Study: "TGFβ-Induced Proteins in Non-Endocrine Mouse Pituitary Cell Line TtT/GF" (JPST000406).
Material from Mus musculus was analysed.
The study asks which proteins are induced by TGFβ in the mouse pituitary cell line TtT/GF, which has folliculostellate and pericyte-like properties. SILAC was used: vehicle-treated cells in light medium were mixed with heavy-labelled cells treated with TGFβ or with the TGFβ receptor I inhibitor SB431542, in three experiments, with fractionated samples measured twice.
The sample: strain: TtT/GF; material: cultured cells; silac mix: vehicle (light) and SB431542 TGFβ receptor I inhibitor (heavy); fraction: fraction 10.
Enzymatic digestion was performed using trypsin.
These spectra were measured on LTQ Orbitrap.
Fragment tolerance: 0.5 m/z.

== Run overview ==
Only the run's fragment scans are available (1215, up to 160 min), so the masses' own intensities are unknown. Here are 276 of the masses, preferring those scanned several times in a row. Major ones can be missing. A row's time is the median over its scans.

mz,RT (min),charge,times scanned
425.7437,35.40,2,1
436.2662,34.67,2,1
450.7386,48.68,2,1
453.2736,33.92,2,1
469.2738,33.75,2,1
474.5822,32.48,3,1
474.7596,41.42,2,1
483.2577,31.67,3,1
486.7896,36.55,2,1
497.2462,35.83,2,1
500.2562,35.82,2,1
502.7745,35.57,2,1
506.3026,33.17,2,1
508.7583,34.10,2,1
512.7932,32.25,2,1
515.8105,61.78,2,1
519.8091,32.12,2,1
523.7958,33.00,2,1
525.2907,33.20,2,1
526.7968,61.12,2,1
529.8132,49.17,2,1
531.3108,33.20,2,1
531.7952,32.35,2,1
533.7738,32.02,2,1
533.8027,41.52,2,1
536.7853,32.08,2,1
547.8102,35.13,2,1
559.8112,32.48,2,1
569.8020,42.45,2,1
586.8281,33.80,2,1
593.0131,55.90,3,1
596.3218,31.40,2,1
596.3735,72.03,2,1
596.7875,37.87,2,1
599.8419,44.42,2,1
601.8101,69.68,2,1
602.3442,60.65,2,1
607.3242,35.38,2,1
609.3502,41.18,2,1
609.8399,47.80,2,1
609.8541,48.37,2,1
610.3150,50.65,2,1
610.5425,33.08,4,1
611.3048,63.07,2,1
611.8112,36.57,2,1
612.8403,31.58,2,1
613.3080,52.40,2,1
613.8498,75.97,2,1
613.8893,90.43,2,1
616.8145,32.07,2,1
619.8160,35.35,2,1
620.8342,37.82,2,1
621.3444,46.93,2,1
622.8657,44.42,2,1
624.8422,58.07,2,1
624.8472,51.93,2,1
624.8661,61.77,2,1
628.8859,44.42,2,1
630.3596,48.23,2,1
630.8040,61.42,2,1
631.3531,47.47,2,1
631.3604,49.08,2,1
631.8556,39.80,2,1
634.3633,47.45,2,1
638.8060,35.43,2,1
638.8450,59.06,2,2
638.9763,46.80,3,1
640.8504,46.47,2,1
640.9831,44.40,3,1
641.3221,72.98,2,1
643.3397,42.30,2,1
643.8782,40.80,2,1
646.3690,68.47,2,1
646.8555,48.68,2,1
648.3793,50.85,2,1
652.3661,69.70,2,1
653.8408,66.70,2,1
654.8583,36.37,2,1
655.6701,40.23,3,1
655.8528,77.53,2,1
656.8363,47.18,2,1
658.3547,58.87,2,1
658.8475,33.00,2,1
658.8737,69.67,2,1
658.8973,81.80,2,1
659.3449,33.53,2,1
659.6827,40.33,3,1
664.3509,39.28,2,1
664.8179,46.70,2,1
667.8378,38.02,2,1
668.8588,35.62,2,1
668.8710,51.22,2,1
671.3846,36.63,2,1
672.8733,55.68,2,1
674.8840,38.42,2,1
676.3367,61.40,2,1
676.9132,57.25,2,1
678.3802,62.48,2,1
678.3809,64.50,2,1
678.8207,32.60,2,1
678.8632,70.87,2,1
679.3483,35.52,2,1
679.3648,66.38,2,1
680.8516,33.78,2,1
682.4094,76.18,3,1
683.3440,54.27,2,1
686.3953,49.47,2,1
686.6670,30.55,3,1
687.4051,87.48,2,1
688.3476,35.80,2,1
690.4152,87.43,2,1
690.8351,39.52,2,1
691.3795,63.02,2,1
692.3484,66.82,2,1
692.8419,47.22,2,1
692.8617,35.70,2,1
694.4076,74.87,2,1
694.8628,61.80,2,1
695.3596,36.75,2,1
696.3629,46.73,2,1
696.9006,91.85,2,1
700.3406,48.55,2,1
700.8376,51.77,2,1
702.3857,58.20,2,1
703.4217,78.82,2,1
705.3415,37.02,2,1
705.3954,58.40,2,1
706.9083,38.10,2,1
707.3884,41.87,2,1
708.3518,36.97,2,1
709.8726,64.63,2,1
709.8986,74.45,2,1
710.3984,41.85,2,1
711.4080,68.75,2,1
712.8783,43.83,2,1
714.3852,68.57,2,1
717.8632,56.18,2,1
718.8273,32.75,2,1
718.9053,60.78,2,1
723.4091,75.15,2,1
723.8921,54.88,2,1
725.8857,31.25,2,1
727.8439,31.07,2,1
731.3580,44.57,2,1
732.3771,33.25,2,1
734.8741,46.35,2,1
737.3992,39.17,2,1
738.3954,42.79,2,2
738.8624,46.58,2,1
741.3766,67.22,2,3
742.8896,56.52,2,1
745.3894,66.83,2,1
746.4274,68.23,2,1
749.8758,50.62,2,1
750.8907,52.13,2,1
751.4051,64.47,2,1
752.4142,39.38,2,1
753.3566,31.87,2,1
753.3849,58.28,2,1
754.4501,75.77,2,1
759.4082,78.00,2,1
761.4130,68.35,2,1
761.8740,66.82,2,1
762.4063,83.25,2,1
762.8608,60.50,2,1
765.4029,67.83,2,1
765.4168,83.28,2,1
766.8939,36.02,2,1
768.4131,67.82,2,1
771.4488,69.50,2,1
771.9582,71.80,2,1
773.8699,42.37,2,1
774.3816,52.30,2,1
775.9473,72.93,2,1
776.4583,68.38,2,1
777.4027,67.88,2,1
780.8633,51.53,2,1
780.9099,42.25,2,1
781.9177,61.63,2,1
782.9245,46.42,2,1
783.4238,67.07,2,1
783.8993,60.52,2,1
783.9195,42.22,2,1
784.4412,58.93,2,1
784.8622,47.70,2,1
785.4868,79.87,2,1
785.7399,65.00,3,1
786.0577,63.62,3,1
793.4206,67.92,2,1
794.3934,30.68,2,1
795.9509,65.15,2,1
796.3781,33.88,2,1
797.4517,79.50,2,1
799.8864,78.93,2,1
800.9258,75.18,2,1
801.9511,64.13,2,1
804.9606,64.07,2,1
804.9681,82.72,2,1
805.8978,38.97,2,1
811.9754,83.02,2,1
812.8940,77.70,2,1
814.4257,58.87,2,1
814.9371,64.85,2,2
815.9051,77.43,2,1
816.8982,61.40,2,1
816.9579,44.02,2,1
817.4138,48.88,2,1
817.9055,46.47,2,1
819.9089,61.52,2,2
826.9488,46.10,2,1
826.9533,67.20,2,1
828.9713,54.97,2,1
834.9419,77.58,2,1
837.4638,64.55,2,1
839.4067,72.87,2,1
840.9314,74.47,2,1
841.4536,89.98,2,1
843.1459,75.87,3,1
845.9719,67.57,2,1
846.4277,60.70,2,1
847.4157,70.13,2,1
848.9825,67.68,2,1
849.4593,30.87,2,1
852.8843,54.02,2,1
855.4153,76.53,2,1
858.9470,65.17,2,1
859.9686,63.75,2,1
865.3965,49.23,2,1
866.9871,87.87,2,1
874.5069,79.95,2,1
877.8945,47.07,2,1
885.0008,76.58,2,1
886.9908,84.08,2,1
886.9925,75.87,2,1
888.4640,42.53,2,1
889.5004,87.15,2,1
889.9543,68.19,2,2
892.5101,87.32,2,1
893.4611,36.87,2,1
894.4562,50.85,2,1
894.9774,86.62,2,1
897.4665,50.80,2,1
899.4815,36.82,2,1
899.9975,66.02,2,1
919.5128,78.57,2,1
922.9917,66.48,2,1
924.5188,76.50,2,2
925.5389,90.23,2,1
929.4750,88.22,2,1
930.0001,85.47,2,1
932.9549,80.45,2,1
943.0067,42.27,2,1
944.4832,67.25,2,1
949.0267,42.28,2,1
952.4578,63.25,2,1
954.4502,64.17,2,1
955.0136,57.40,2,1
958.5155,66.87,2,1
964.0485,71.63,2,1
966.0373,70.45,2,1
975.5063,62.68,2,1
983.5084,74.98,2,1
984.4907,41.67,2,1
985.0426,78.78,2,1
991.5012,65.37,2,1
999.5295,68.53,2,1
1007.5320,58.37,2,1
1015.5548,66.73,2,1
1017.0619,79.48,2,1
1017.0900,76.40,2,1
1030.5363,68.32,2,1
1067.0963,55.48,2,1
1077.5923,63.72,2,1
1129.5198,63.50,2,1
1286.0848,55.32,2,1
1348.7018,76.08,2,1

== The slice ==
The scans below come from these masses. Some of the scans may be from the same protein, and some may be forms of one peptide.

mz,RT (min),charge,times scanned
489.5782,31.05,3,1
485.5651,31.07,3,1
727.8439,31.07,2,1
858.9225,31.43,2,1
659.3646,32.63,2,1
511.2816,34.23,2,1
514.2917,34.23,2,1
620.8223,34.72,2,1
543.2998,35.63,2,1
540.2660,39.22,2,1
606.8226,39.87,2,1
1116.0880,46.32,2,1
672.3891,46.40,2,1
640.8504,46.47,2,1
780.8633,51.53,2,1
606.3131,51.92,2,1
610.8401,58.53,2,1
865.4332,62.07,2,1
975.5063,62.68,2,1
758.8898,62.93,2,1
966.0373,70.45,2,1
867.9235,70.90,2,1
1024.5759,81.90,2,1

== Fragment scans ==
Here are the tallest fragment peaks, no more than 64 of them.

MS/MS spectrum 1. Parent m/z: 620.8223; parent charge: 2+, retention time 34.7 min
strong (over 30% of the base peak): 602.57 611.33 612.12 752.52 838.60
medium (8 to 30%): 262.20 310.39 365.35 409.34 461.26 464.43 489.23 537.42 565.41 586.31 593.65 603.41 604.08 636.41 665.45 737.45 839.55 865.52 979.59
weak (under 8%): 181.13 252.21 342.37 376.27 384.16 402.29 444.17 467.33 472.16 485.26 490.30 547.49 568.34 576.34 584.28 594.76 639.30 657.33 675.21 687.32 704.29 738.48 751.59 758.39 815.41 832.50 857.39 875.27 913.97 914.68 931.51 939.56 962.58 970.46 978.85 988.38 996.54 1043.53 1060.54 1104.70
Assignments: y1 181.13 | y2 310.39 | y3 409.34 | y4 537.42 | y5 665.45 | y6 752.52 | y7 865.52 | y8 979.59 | y9²⁺ 547.49 | b2 262.20 | b3 376.27 | b4 489.23 | b5 576.34 | b6 704.29 | b7 832.50 | b8 931.51 | b9 1060.54 | y8-NH3 962.58 | b6-NH3 687.32 | b7-NH3 815.41 | b9-NH3 1043.53 | a4 461.26 | precursor-H2O²⁺ 611.33
Likeliest peptide: FNNLSQQVER(+6) (99%)

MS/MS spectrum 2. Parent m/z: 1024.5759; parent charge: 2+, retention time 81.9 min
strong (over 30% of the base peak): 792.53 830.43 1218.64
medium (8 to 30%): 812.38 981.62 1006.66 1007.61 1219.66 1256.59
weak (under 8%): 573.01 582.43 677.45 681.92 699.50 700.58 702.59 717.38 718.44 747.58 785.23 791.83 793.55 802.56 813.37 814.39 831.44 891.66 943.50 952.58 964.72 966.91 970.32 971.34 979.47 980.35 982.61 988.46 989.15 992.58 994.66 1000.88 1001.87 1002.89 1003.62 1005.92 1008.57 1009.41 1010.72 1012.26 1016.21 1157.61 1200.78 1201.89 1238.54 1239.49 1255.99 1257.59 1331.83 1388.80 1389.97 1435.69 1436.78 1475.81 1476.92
Assignments: y5 582.43 | y7 792.53 | y8 891.66 | y9 992.58 | y11 1218.64 | y12 1331.83 | y13 1388.80 | y14 1475.81 | b7 717.38 | b8 830.43 | b11 1157.61 | b12 1256.59 | b7-H2O 699.50 | b8-H2O 812.38 | a8 802.56 | b7-H2O+i 700.58 | b7+i 718.44 | y7+i 793.55 | b8+i 831.44 | y11+i 1219.66 | b12+i 1257.59 | y13+i 1389.97 | y14+i 1476.92
Likeliest peptide: IAQFLSGIPETVPLSTVNR(+6) (90%)

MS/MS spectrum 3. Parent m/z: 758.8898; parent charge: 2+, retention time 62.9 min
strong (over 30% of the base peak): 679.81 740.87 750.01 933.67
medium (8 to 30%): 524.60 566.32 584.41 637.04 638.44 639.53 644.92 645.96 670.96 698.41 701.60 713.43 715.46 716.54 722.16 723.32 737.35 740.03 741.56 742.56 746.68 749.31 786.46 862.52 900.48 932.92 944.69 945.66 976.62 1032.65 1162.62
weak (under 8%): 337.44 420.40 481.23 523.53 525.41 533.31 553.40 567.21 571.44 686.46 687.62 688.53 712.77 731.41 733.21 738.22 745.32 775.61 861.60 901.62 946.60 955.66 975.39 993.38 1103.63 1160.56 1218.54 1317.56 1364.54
Assignments: y3 337.44 | y8 862.52 | y9 975.39 | y10 1103.63 | y11 1218.54 | y12 1317.56 | b13 1364.54 | b6-NH3 638.44 | b11-H2O 1162.62 | precursor-H2O²⁺ 750.01
Likeliest peptide: QAVDQISSGFFSPK(+6) (99%)

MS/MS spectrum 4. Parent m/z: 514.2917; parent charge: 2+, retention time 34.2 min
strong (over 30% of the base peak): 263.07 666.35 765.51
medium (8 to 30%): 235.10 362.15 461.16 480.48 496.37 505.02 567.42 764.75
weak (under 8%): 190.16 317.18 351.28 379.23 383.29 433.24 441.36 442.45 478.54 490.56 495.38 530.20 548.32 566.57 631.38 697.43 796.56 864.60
Assignments: y3 379.23 | y4 480.48 | y5 567.42 | y6 666.35 | y7 765.51 | y7²⁺ 383.29 | b2 263.07 | b3 362.15 | b4 461.16 | b5 548.32 | b6-H2O 631.38 | a2 235.10 | precursor-H2O²⁺ 505.02
Likeliest peptide: YVVVSTPEK(+6) (99%)

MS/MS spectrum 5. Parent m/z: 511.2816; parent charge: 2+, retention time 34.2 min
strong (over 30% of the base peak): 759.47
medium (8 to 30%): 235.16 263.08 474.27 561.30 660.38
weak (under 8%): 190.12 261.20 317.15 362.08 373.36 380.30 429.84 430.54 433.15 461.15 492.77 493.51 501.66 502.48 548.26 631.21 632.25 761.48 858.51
Compared with scan 4, the neutral mass is about 6.02 Da lighter. Recurring here: scan 4's b2, b3, b4 and b5. Shifted by that mass: scan 4's y3 to 373.36, y4 to 474.27, y5 to 561.30, y6 to 660.38, y7 to 759.47.
Assignments: y3 373.36 | y4 474.27 | y5 561.30 | y6 660.38 | y7 759.47 | y7²⁺ 380.30 | y8²⁺ 429.84 | b2 263.08 | b3 362.08 | b4 461.15 | b5 548.26 | a2 235.16
Likeliest peptide: YVVVSTPEK (99%)

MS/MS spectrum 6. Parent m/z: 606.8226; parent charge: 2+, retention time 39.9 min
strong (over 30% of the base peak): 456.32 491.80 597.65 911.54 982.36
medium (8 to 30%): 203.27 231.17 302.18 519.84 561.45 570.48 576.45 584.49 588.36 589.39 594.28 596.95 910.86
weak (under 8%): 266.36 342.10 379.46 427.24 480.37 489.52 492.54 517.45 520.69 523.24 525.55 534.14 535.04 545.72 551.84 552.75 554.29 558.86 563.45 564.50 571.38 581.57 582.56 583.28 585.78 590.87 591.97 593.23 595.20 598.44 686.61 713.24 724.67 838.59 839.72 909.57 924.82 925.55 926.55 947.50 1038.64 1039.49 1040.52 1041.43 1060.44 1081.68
Assignments: y2 266.36 | y4 523.24 | y7 911.54 | y7²⁺ 456.32 | y8 982.36 | y8²⁺ 491.80 | y9 1081.68 | b2 231.17 | b3 302.18 | b8 947.50 | b9 1060.44 | a2 203.27 | precursor-H2O²⁺ 597.65
Likeliest peptide: MVAPQYQELK(+6) (99%)

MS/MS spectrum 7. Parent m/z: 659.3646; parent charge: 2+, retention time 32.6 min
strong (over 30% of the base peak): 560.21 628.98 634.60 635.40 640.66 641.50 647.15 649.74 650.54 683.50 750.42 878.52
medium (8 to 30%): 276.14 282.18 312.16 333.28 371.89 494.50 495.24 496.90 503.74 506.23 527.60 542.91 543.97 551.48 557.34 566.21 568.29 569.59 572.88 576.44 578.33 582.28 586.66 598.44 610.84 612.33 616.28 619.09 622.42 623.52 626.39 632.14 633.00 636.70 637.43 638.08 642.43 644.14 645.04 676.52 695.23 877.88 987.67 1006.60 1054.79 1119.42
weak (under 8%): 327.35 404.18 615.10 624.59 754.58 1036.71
Assignments: y2 282.18 | y5 635.40 | y6 750.42 | y7 878.52 | y8 1006.60 | y9²⁺ 560.21 | b3 312.16 | b5 568.29 | b6 683.50 | b9 1036.71 | b5-NH3 or y9-H2O²⁺ 551.48
Likeliest peptide: VVLQQDPQQTR(+6) (99%)

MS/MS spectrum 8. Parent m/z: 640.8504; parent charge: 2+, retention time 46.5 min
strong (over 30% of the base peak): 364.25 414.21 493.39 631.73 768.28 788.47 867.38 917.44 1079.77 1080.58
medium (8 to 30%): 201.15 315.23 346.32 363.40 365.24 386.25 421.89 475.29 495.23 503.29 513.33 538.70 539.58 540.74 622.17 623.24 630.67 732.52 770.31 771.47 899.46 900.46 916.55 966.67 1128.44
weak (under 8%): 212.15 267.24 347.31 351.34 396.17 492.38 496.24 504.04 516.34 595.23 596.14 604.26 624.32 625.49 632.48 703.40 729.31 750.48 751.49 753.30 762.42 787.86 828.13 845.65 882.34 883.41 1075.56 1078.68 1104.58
Assignments: y2 267.24 | y3 364.25 | y4 493.39 | y6 768.28 | y7 867.38 | y8 966.67 | y9 1080.58 | y9²⁺ 540.74 | b2 201.15 | b3 315.23 | b4 414.21 | b5 513.33 | b7 788.47 | b8 917.44 | b10 1128.44 | y3-H2O 346.32 | y4-H2O 475.29 | y6-H2O 750.48 | b4-H2O 396.17 | b5-H2O 495.23 | b8-H2O 899.46 | a4 386.25 | y5-NH3 or b6-H2O 623.24 | precursor-H2O²⁺ 631.73 | y3+i 365.24
Likeliest peptide: TVNVVQFEPNK(+6) (99%)

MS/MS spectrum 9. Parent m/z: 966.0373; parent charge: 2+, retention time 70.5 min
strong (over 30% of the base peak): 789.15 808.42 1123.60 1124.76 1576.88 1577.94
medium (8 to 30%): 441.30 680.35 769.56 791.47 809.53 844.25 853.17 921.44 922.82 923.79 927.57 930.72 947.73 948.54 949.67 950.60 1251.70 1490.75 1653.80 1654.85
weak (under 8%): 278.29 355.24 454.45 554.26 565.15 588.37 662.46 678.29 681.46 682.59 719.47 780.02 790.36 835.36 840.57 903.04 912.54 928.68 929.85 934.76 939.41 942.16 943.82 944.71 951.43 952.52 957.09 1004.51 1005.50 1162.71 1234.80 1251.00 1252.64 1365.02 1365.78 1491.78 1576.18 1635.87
Assignments: y2 278.29 | y3 441.30 | y4 554.26 | y6 769.56 | y7 840.57 | y8 927.57 | y10 1123.60 | y11 1251.70 | y14 1576.88 | y14²⁺ 789.15 | y15²⁺ 853.17 | b3 355.24 | b6 680.35 | b7 808.42 | b9 1004.51 | b11 1162.71 | b14 1490.75 | b15 1653.80 | y11-NH3 1234.80 | y14-H2O²⁺ 780.02 | y15-H2O²⁺ 844.25 | b6-H2O 662.46 | b7-NH3 791.47 | b15-H2O 1635.87 | precursor-H2O²⁺ 957.09 | b6+i 681.46 | b7+i 809.53 | y8+i 928.68 | b9+i 1005.50 | y10+i 1124.76 | y11+i 1252.64 | b14+i 1491.78 | y14+i 1577.94 | b15+i 1654.85
Likeliest peptide: LLQPDLQPVSASQLYPR(+6) (99%)

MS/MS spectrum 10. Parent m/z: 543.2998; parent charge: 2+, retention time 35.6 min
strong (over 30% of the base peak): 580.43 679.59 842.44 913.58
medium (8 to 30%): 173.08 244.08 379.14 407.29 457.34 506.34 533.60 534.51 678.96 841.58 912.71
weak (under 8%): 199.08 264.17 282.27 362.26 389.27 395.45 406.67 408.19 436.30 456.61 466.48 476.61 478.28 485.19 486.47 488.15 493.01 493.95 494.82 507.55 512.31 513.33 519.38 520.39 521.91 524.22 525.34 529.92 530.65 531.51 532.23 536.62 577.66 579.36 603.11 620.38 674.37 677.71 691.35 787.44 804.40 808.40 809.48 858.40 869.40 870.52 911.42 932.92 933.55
Assignments: y2 282.27 | y3 395.45 | y4 466.48 | y5 580.43 | y6 679.59 | y7 842.44 | y8 913.58 | y8²⁺ 457.34 | y9²⁺ 493.01 | b2 173.08 | b3 244.08 | b4 407.29 | b5 506.34 | b6 620.38 | b8 804.40 | b9 933.55 | b4-H2O 389.27 | b7-NH3 674.37 | a4 379.14 | precursor-H2O²⁺ 534.51 | b4+i 408.19
Likeliest peptide: TAAYVNAIEK(+6) (99%)

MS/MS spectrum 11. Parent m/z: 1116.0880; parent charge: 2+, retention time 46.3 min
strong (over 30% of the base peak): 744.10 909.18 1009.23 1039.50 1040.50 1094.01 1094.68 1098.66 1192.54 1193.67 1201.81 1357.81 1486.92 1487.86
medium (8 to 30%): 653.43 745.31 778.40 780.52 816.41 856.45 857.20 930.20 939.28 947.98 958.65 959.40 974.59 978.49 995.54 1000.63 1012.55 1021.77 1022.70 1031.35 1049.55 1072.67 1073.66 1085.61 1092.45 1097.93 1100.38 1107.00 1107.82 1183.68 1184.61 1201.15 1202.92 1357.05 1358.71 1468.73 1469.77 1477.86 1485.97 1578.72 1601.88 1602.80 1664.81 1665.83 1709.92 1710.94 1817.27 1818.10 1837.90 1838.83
Assignments: y6 653.43 | y10 1039.50 | y11 1201.81 | y13 1357.81 | y14 1486.92 | y14²⁺ 744.10 | y15 1601.88 | y17²⁺ 909.18 | y18²⁺ 958.65 | y19²⁺ 1009.23 | b11 1192.54 | b14 1477.86 | b15 1578.72 | b16 1709.92 | b17 1837.90 | y11-H2O 1183.68 | b8-H2O 856.45 | b10-H2O 1012.55 | precursor-H2O²⁺ 1107.00 | y10+i 1040.50 | y11-H2O+i 1184.61 | b11+i 1193.67 | y11+i 1202.92 | y14+i 1487.86 | y15+i 1602.80 | b16+i 1710.94 | b17+i 1838.83
Likeliest peptide: TITVSQDEGVR(+6)PSTTMQGLAK(+6) (99%)

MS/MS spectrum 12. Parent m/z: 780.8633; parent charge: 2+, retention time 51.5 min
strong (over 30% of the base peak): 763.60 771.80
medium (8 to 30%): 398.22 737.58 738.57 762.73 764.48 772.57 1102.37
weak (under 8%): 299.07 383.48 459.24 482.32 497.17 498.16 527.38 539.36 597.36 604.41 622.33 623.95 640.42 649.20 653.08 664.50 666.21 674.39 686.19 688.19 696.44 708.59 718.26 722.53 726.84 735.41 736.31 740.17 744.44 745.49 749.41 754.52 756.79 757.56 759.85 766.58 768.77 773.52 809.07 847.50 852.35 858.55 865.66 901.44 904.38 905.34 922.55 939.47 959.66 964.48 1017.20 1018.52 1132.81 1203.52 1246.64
Assignments: y4 398.22 | y5 527.38 | y6 640.42 | y8 858.55 | y9 1018.52 | y11 1246.64 | y11²⁺ 623.95 | y6-H2O 622.33 | b5-NH3 686.19 | b7-NH3 904.38 | precursor-H2O²⁺ 771.80 | b7-NH3+i 905.34
Likeliest peptide: QWNNC(cam)AFLESSAK(+6) (95%)

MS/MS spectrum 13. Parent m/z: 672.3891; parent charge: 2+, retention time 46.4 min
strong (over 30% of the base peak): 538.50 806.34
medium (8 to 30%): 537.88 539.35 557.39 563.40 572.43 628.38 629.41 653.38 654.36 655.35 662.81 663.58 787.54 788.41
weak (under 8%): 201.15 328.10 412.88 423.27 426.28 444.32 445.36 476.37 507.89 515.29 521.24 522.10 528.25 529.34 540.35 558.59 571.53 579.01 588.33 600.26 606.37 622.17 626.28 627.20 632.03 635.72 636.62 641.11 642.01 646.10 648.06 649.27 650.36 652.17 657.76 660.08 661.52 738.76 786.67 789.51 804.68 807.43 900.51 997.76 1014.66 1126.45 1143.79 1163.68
Assignments: y4 538.50 | y5 653.38 | y6 787.54 | y7 900.51 | y8 1014.66 | y8²⁺ 507.89 | y9 1143.79 | y9²⁺ 572.43 | b4 444.32 | b5 557.39 | b7 806.34 | b10 1163.68 | y4-NH3 521.24 | y9-H2O²⁺ 563.40 | b4+i 445.36 | b7+i 807.43
Likeliest peptide: TVENIK(+6)DPLFR(+6) (99%)

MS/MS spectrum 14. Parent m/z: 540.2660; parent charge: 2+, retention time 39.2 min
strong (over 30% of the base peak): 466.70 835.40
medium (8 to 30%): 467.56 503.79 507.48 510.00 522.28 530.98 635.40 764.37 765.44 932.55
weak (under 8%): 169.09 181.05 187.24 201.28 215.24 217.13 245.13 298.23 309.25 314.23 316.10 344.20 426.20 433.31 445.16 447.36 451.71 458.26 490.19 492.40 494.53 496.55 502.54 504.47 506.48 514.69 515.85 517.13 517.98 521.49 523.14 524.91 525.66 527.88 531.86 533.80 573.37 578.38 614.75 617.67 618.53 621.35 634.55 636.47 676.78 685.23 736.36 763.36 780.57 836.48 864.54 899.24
Assignments: y1 181.05 | y2 344.20 | y3 507.48 | y4 635.40 | y5 764.37 | y6 835.40 | y7 932.55 | y7²⁺ 466.70 | b2 245.13 | b3 316.10 | b4 445.16 | b5 573.37 | b7 899.24 | b3-H2O 298.23 | a2 217.13 | precursor-H2O²⁺ 530.98 | y4+i 636.47 | y5+i 765.44 | y6+i 836.48
Likeliest peptide: FPAEQYYR(+6) (99%)

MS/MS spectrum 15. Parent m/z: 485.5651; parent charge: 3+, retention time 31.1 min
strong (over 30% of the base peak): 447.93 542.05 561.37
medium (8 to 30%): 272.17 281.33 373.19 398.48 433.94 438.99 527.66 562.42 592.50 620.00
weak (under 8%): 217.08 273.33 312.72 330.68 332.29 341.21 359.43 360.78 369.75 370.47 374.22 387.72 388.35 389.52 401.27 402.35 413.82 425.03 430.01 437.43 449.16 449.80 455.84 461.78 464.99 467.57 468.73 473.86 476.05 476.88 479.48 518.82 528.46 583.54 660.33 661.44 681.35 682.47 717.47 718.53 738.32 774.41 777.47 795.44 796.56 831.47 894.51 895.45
Assignments: y2 272.17 | y3 401.27 | y4 561.37 | y4²⁺ 281.33 | y5 660.33 | y5²⁺ 330.68 | y6 717.47 | y7 774.41 | y7²⁺ 387.72 | y8 831.47 | y9²⁺ 464.99 | y11²⁺ 542.05 | y12²⁺ 620.00 | b3 373.19 | b7 681.35 | b7²⁺ 341.21 | b8 738.32 | b8²⁺ 369.75 | b9 795.44 | b9²⁺ 398.48 | b10 894.51 | b10²⁺ 447.93 | b11²⁺ 527.66 | b12²⁺ 592.50 | b10-H2O²⁺ 438.99 | b3+i 374.22 | y3+i 402.35 | y4+i 562.42 | y5+i 661.44 | b7+i 682.47 | y6+i 718.53 | b9+i 796.56 | b10+i 895.45
Likeliest peptide: SERPGPGGGVC(cam)EPR (99%)

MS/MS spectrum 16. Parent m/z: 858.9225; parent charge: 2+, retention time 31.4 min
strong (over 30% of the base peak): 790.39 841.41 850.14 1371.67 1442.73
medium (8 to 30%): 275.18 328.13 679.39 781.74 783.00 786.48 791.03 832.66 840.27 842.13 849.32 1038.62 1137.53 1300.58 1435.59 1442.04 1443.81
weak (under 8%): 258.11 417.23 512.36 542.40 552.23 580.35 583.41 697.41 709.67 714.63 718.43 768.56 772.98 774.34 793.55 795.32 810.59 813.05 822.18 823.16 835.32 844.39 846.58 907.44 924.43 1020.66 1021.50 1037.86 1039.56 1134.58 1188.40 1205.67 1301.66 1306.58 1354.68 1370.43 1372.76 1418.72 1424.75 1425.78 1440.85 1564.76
Assignments: y4 512.36 | y5 583.41 | y6 697.41 | y7 810.59 | y8 924.43 | y9 1038.62 | y10 1137.53 | y11 1300.58 | y12 1371.67 | y13 1442.73 | y14²⁺ 790.39 | b2 275.18 | b4 417.23 | b5 580.35 | b6 679.39 | b10 1134.58 | b11 1205.67 | b12 1306.58 | b13 1435.59 | b14 1564.76 | b14²⁺ 783.00 | y12-NH3 1354.68 | y13-H2O 1424.75 | y13-NH3 1425.78 | y14-H2O²⁺ 781.74 | b3-H2O 328.13 | b13-NH3 1418.72 | a5 552.23 | precursor-H2O²⁺ 850.14 | y9+i 1039.56 | y11+i 1301.66 | y12+i 1372.76 | y13+i 1443.81
Likeliest peptide: HHAAYVNNLNATEEK(+6) (99%)

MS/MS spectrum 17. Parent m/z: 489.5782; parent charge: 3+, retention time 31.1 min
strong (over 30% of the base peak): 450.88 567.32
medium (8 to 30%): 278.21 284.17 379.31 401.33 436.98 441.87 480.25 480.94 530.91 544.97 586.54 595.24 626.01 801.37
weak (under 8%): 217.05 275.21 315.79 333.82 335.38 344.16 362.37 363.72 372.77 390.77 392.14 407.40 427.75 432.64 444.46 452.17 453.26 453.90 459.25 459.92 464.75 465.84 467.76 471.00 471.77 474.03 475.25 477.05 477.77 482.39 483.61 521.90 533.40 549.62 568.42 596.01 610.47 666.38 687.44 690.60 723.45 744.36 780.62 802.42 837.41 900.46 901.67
Assignments: y2 278.21 | y3 407.40 | y4 567.32 | y4²⁺ 284.17 | y5 666.38 | y5²⁺ 333.82 | y6 723.45 | y7²⁺ 390.77 | y8 837.41 | y9²⁺ 467.76 | y11²⁺ 544.97 | y12²⁺ 626.01 | b3 379.31 | b5 533.40 | b6²⁺ 315.79 | b7 687.44 | b7²⁺ 344.16 | b8 744.36 | b8²⁺ 372.77 | b9 801.37 | b9²⁺ 401.33 | b10 900.46 | b10²⁺ 450.88 | b11²⁺ 530.91 | b12²⁺ 595.24 | b10-H2O²⁺ 441.87 | b12-H2O²⁺ 586.54 | y4+i 568.42 | b9+i 802.42
Likeliest peptide: SER(+6)PGPGGGVC(cam)EPR(+6) (99%)

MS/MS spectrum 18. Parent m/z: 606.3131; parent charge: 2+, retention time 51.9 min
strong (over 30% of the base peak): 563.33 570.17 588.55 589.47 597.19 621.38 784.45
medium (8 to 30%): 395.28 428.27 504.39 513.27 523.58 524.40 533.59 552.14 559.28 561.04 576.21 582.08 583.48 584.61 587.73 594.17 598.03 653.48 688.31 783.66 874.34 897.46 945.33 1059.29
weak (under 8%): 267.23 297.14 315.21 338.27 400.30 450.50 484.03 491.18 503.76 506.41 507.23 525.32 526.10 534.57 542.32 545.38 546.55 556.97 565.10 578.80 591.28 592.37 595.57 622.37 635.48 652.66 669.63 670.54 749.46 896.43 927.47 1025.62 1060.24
Assignments: y2 267.23 | y3 338.27 | y4 524.40 | y5 653.48 | y6 784.45 | y7 897.46 | y8 1025.62 | y8²⁺ 513.27 | y9²⁺ 556.97 | b3 315.21 | b4 428.27 | b5 559.28 | b6 688.31 | b7 874.34 | b8 945.33 | b9 1059.29 | y4-H2O 506.41 | y4-NH3 507.23 | y8-H2O²⁺ 504.39 | b3-H2O 297.14 | b5-NH3 542.32 | b8-H2O 927.47 | a4 400.30 | precursor-H2O²⁺ 597.19 | y4+i 525.32 | b9+i 1060.24
Likeliest peptide: VSQLMEWANK(+6) (99%)

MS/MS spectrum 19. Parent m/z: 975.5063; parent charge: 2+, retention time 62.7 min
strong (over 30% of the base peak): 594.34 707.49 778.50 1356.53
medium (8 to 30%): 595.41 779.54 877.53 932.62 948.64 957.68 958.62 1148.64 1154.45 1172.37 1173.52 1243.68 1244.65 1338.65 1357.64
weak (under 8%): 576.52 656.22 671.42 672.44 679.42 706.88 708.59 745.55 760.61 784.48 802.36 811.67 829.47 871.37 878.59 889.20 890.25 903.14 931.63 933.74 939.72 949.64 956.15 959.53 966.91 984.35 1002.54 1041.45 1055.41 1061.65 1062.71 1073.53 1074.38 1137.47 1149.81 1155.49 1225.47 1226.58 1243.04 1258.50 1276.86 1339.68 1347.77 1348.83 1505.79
Assignments: y5 594.34 | y6 707.49 | y7 778.50 | y8 877.53 | y9 948.64 | y10 1061.65 | y11 1148.64 | y12 1276.86 | y13 1347.77 | y15 1505.79 | b8 802.36 | b10 1002.54 | b11 1073.53 | b12 1172.37 | b13 1243.68 | b14 1356.53 | y9-NH3 931.63 | b7-H2O 656.22 | b8-H2O 784.48 | b9-H2O 871.37 | b10-H2O 984.35 | b11-H2O 1055.41 | b12-H2O 1154.45 | b13-H2O 1225.47 | b14-H2O 1338.65 | y5+i 595.41 | y6+i 708.59 | y7+i 779.54 | y8+i 878.59 | y9+i 949.64 | y10+i 1062.71 | b11+i 1074.38 | y11+i 1149.81 | b12+i 1173.52 | b13+i 1244.65 | y13+i 1348.83 | b14+i 1357.64
Likeliest peptide: MPSESAAQSLAVALPSQTR(+6) (99%)

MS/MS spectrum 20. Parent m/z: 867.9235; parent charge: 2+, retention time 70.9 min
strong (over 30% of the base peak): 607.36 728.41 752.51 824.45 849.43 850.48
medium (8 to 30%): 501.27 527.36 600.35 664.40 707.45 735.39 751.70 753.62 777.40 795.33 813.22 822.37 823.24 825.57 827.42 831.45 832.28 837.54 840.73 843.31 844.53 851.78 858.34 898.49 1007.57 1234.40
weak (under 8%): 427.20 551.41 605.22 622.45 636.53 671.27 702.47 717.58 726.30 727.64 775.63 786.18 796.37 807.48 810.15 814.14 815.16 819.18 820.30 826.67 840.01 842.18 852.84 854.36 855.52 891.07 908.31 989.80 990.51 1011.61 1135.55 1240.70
Assignments: y3 501.27 | y4 600.35 | y5 671.27 | y6 728.41 | y7 827.42 | y8 898.49 | y9 1011.61 | y11 1240.70 | b7 837.54 | b9 1007.57 | b11 1135.55 | b6-NH3 707.45 | b9-NH3 990.51
Likeliest peptide: LAYFNDIAVGAVC(cam)C(cam)R(+6) (99%)

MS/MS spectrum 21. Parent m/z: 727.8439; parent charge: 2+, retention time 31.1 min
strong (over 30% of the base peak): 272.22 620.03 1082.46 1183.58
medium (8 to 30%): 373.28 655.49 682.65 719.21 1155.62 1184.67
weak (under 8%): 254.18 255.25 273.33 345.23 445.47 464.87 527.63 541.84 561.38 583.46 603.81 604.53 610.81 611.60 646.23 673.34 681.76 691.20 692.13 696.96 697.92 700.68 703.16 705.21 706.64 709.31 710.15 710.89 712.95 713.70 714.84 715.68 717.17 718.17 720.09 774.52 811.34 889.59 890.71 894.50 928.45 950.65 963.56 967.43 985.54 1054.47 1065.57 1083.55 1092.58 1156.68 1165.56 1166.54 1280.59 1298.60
The same neutral mass as scan 15, in a different charge state and at about the same time. The peaks in common include that scan's b3, b10, y2, y4, y7, y9²⁺, y11²⁺ and y12²⁺.
Assignments: y2 272.22 | y4 561.38 | y7 774.52 | y9 928.45 | y9²⁺ 464.87 | y10 985.54 | y11 1082.46 | y11²⁺ 541.84 | y12²⁺ 620.03 | b3 373.28 | b10 894.50 | b11 1054.47 | b12 1183.58 | b13 1280.59 | y2-H2O 254.18 | y2-NH3 255.25 | y10-H2O 967.43 | y11-NH3 1065.57 | b12-H2O 1165.56 | a3 345.23 | a12 1155.62 | precursor-H2O²⁺ 719.21 | y11+i 1083.55 | b12+i 1184.67
Likeliest peptide: SERPGPGGGVC(cam)EPR (99%)

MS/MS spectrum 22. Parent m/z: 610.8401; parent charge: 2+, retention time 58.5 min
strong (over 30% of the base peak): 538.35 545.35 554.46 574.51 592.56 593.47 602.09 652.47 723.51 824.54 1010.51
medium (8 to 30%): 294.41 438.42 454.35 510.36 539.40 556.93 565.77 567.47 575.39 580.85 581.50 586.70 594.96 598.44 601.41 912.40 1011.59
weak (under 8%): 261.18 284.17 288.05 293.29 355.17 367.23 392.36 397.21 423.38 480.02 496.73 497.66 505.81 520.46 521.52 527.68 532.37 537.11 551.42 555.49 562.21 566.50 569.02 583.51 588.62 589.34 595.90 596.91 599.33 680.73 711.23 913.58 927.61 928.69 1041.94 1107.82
Assignments: y2 294.41 | y3 423.38 | y4 510.36 | y5 581.50 | y6 652.47 | y7 723.51 | y8 824.54 | y9 1010.51 | y9²⁺ 505.81 | y10²⁺ 554.46 | b3 397.21 | b9 927.61 | b5-H2O 551.42 | precursor-H2O²⁺ 602.09 | y9+i 1011.59
Likeliest peptide: IPWTAAASELR(+6) (99%)

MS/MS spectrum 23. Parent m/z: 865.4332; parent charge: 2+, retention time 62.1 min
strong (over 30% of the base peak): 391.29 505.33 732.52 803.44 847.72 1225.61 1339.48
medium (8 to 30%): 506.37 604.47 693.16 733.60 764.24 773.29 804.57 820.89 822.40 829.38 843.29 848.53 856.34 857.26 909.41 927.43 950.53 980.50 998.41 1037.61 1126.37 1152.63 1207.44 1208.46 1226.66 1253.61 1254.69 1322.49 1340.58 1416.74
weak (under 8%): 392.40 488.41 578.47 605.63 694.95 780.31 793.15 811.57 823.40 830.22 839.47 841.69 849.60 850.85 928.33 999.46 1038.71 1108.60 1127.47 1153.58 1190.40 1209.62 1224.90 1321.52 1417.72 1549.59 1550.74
Assignments: y3 391.29 | y4 505.33 | y5 604.47 | y6 732.52 | y7 803.44 | y8 950.53 | y9 1037.61 | y10 1152.63 | y11 1253.61 | y12 1416.74 | b5 578.47 | b6 693.16 | b7 780.31 | b8 927.43 | b9 998.41 | b10 1126.37 | b11 1225.61 | b12 1339.48 | y4-NH3 488.41 | b8-H2O 909.41 | b9-H2O 980.50 | b10-H2O 1108.60 | b11-NH3 1208.46 | b12-H2O 1321.52 | b12-NH3 1322.49 | precursor-H2O²⁺ 856.34 | y3+i 392.40 | y4+i 506.37 | y5+i 605.63 | y6+i 733.60 | y7+i 804.57 | b8+i 928.33 | b9+i 999.46 | y9+i 1038.71 | b10+i 1127.47 | y10+i 1153.58 | b11-NH3+i 1209.62 | b11+i 1226.66 | y11+i 1254.69 | b12+i 1340.58 | y12+i 1417.72
Likeliest peptide: GQQYTDSFAQVNPLR(+6) (99%)

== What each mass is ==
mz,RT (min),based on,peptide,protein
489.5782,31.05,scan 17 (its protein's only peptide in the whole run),SER(+6)PGPGGGVC(cam)EPR(+6),Crlf1 (rests on one peptide)
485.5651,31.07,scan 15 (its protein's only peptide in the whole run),SERPGPGGGVC(cam)EPR,Crlf1 (rests on one peptide)
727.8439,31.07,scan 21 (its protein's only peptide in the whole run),SERPGPGGGVC(cam)EPR,Crlf1 (rests on one peptide)
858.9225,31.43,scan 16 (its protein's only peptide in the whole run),HHAAYVNNLNATEEK(+6),Sod2 (rests on one peptide)
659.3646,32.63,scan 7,VVLQQDPQQTR(+6),Ppl
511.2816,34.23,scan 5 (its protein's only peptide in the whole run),YVVVSTPEK,Bsg (rests on one peptide)
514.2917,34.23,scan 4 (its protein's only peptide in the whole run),YVVVSTPEK(+6),Bsg (rests on one peptide)
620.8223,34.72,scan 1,FNNLSQQVER(+6),Ppl
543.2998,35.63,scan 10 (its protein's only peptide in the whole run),TAAYVNAIEK(+6),Glud1 (rests on one peptide)
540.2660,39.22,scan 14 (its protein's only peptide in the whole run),FPAEQYYR(+6),Tsn (rests on one peptide)
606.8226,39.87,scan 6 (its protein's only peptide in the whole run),MVAPQYQELK(+6),Pir (rests on one peptide)
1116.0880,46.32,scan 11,TITVSQDEGVR(+6)PSTTMQGLAK(+6),Acaa1a (or a close relative)
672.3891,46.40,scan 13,TVENIK(+6)DPLFR(+6),Dync1h1
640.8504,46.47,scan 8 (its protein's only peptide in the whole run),TVNVVQFEPNK(+6),Gars1 (rests on one peptide)
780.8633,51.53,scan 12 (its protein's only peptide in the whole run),QWNNC(cam)AFLESSAK(+6),Rap1b (rests on one peptide)
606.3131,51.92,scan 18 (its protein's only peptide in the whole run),VSQLMEWANK(+6),Magt1 (rests on one peptide)
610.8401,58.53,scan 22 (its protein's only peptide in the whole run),IPWTAAASELR(+6),Slirp (rests on one peptide)
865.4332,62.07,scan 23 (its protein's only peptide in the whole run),GQQYTDSFAQVNPLR(+6),glutathione transferase (G3UYJ7) (rests on one peptide)
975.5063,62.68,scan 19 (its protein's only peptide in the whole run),MPSESAAQSLAVALPSQTR(+6),Plrg1 (rests on one peptide)
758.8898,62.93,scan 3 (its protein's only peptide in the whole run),QAVDQISSGFFSPK(+6),Pygb (rests on one peptide)
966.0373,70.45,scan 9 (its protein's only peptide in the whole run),LLQPDLQPVSASQLYPR(+6),Dctn4 (rests on one peptide)
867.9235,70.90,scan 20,LAYFNDIAVGAVC(cam)C(cam)R(+6),Naa50
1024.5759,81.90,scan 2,IAQFLSGIPETVPLSTVNR(+6),Acaa1a (or a close relative)

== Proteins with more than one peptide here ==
- Scans 1 and 7: 2 peptides of Periplakin (Ppl, Q9R269). These scans cover residues 709-718 and 1446-1456 of its 1755 residues.
- Scans 2 and 11: 2 peptides of 3-ketoacyl-CoA thiolase A, peroxisomal (Acaa1a, Q921H8). These scans cover residues 103-121 and 239-259 of its 424 residues. Each could also come from a close relative.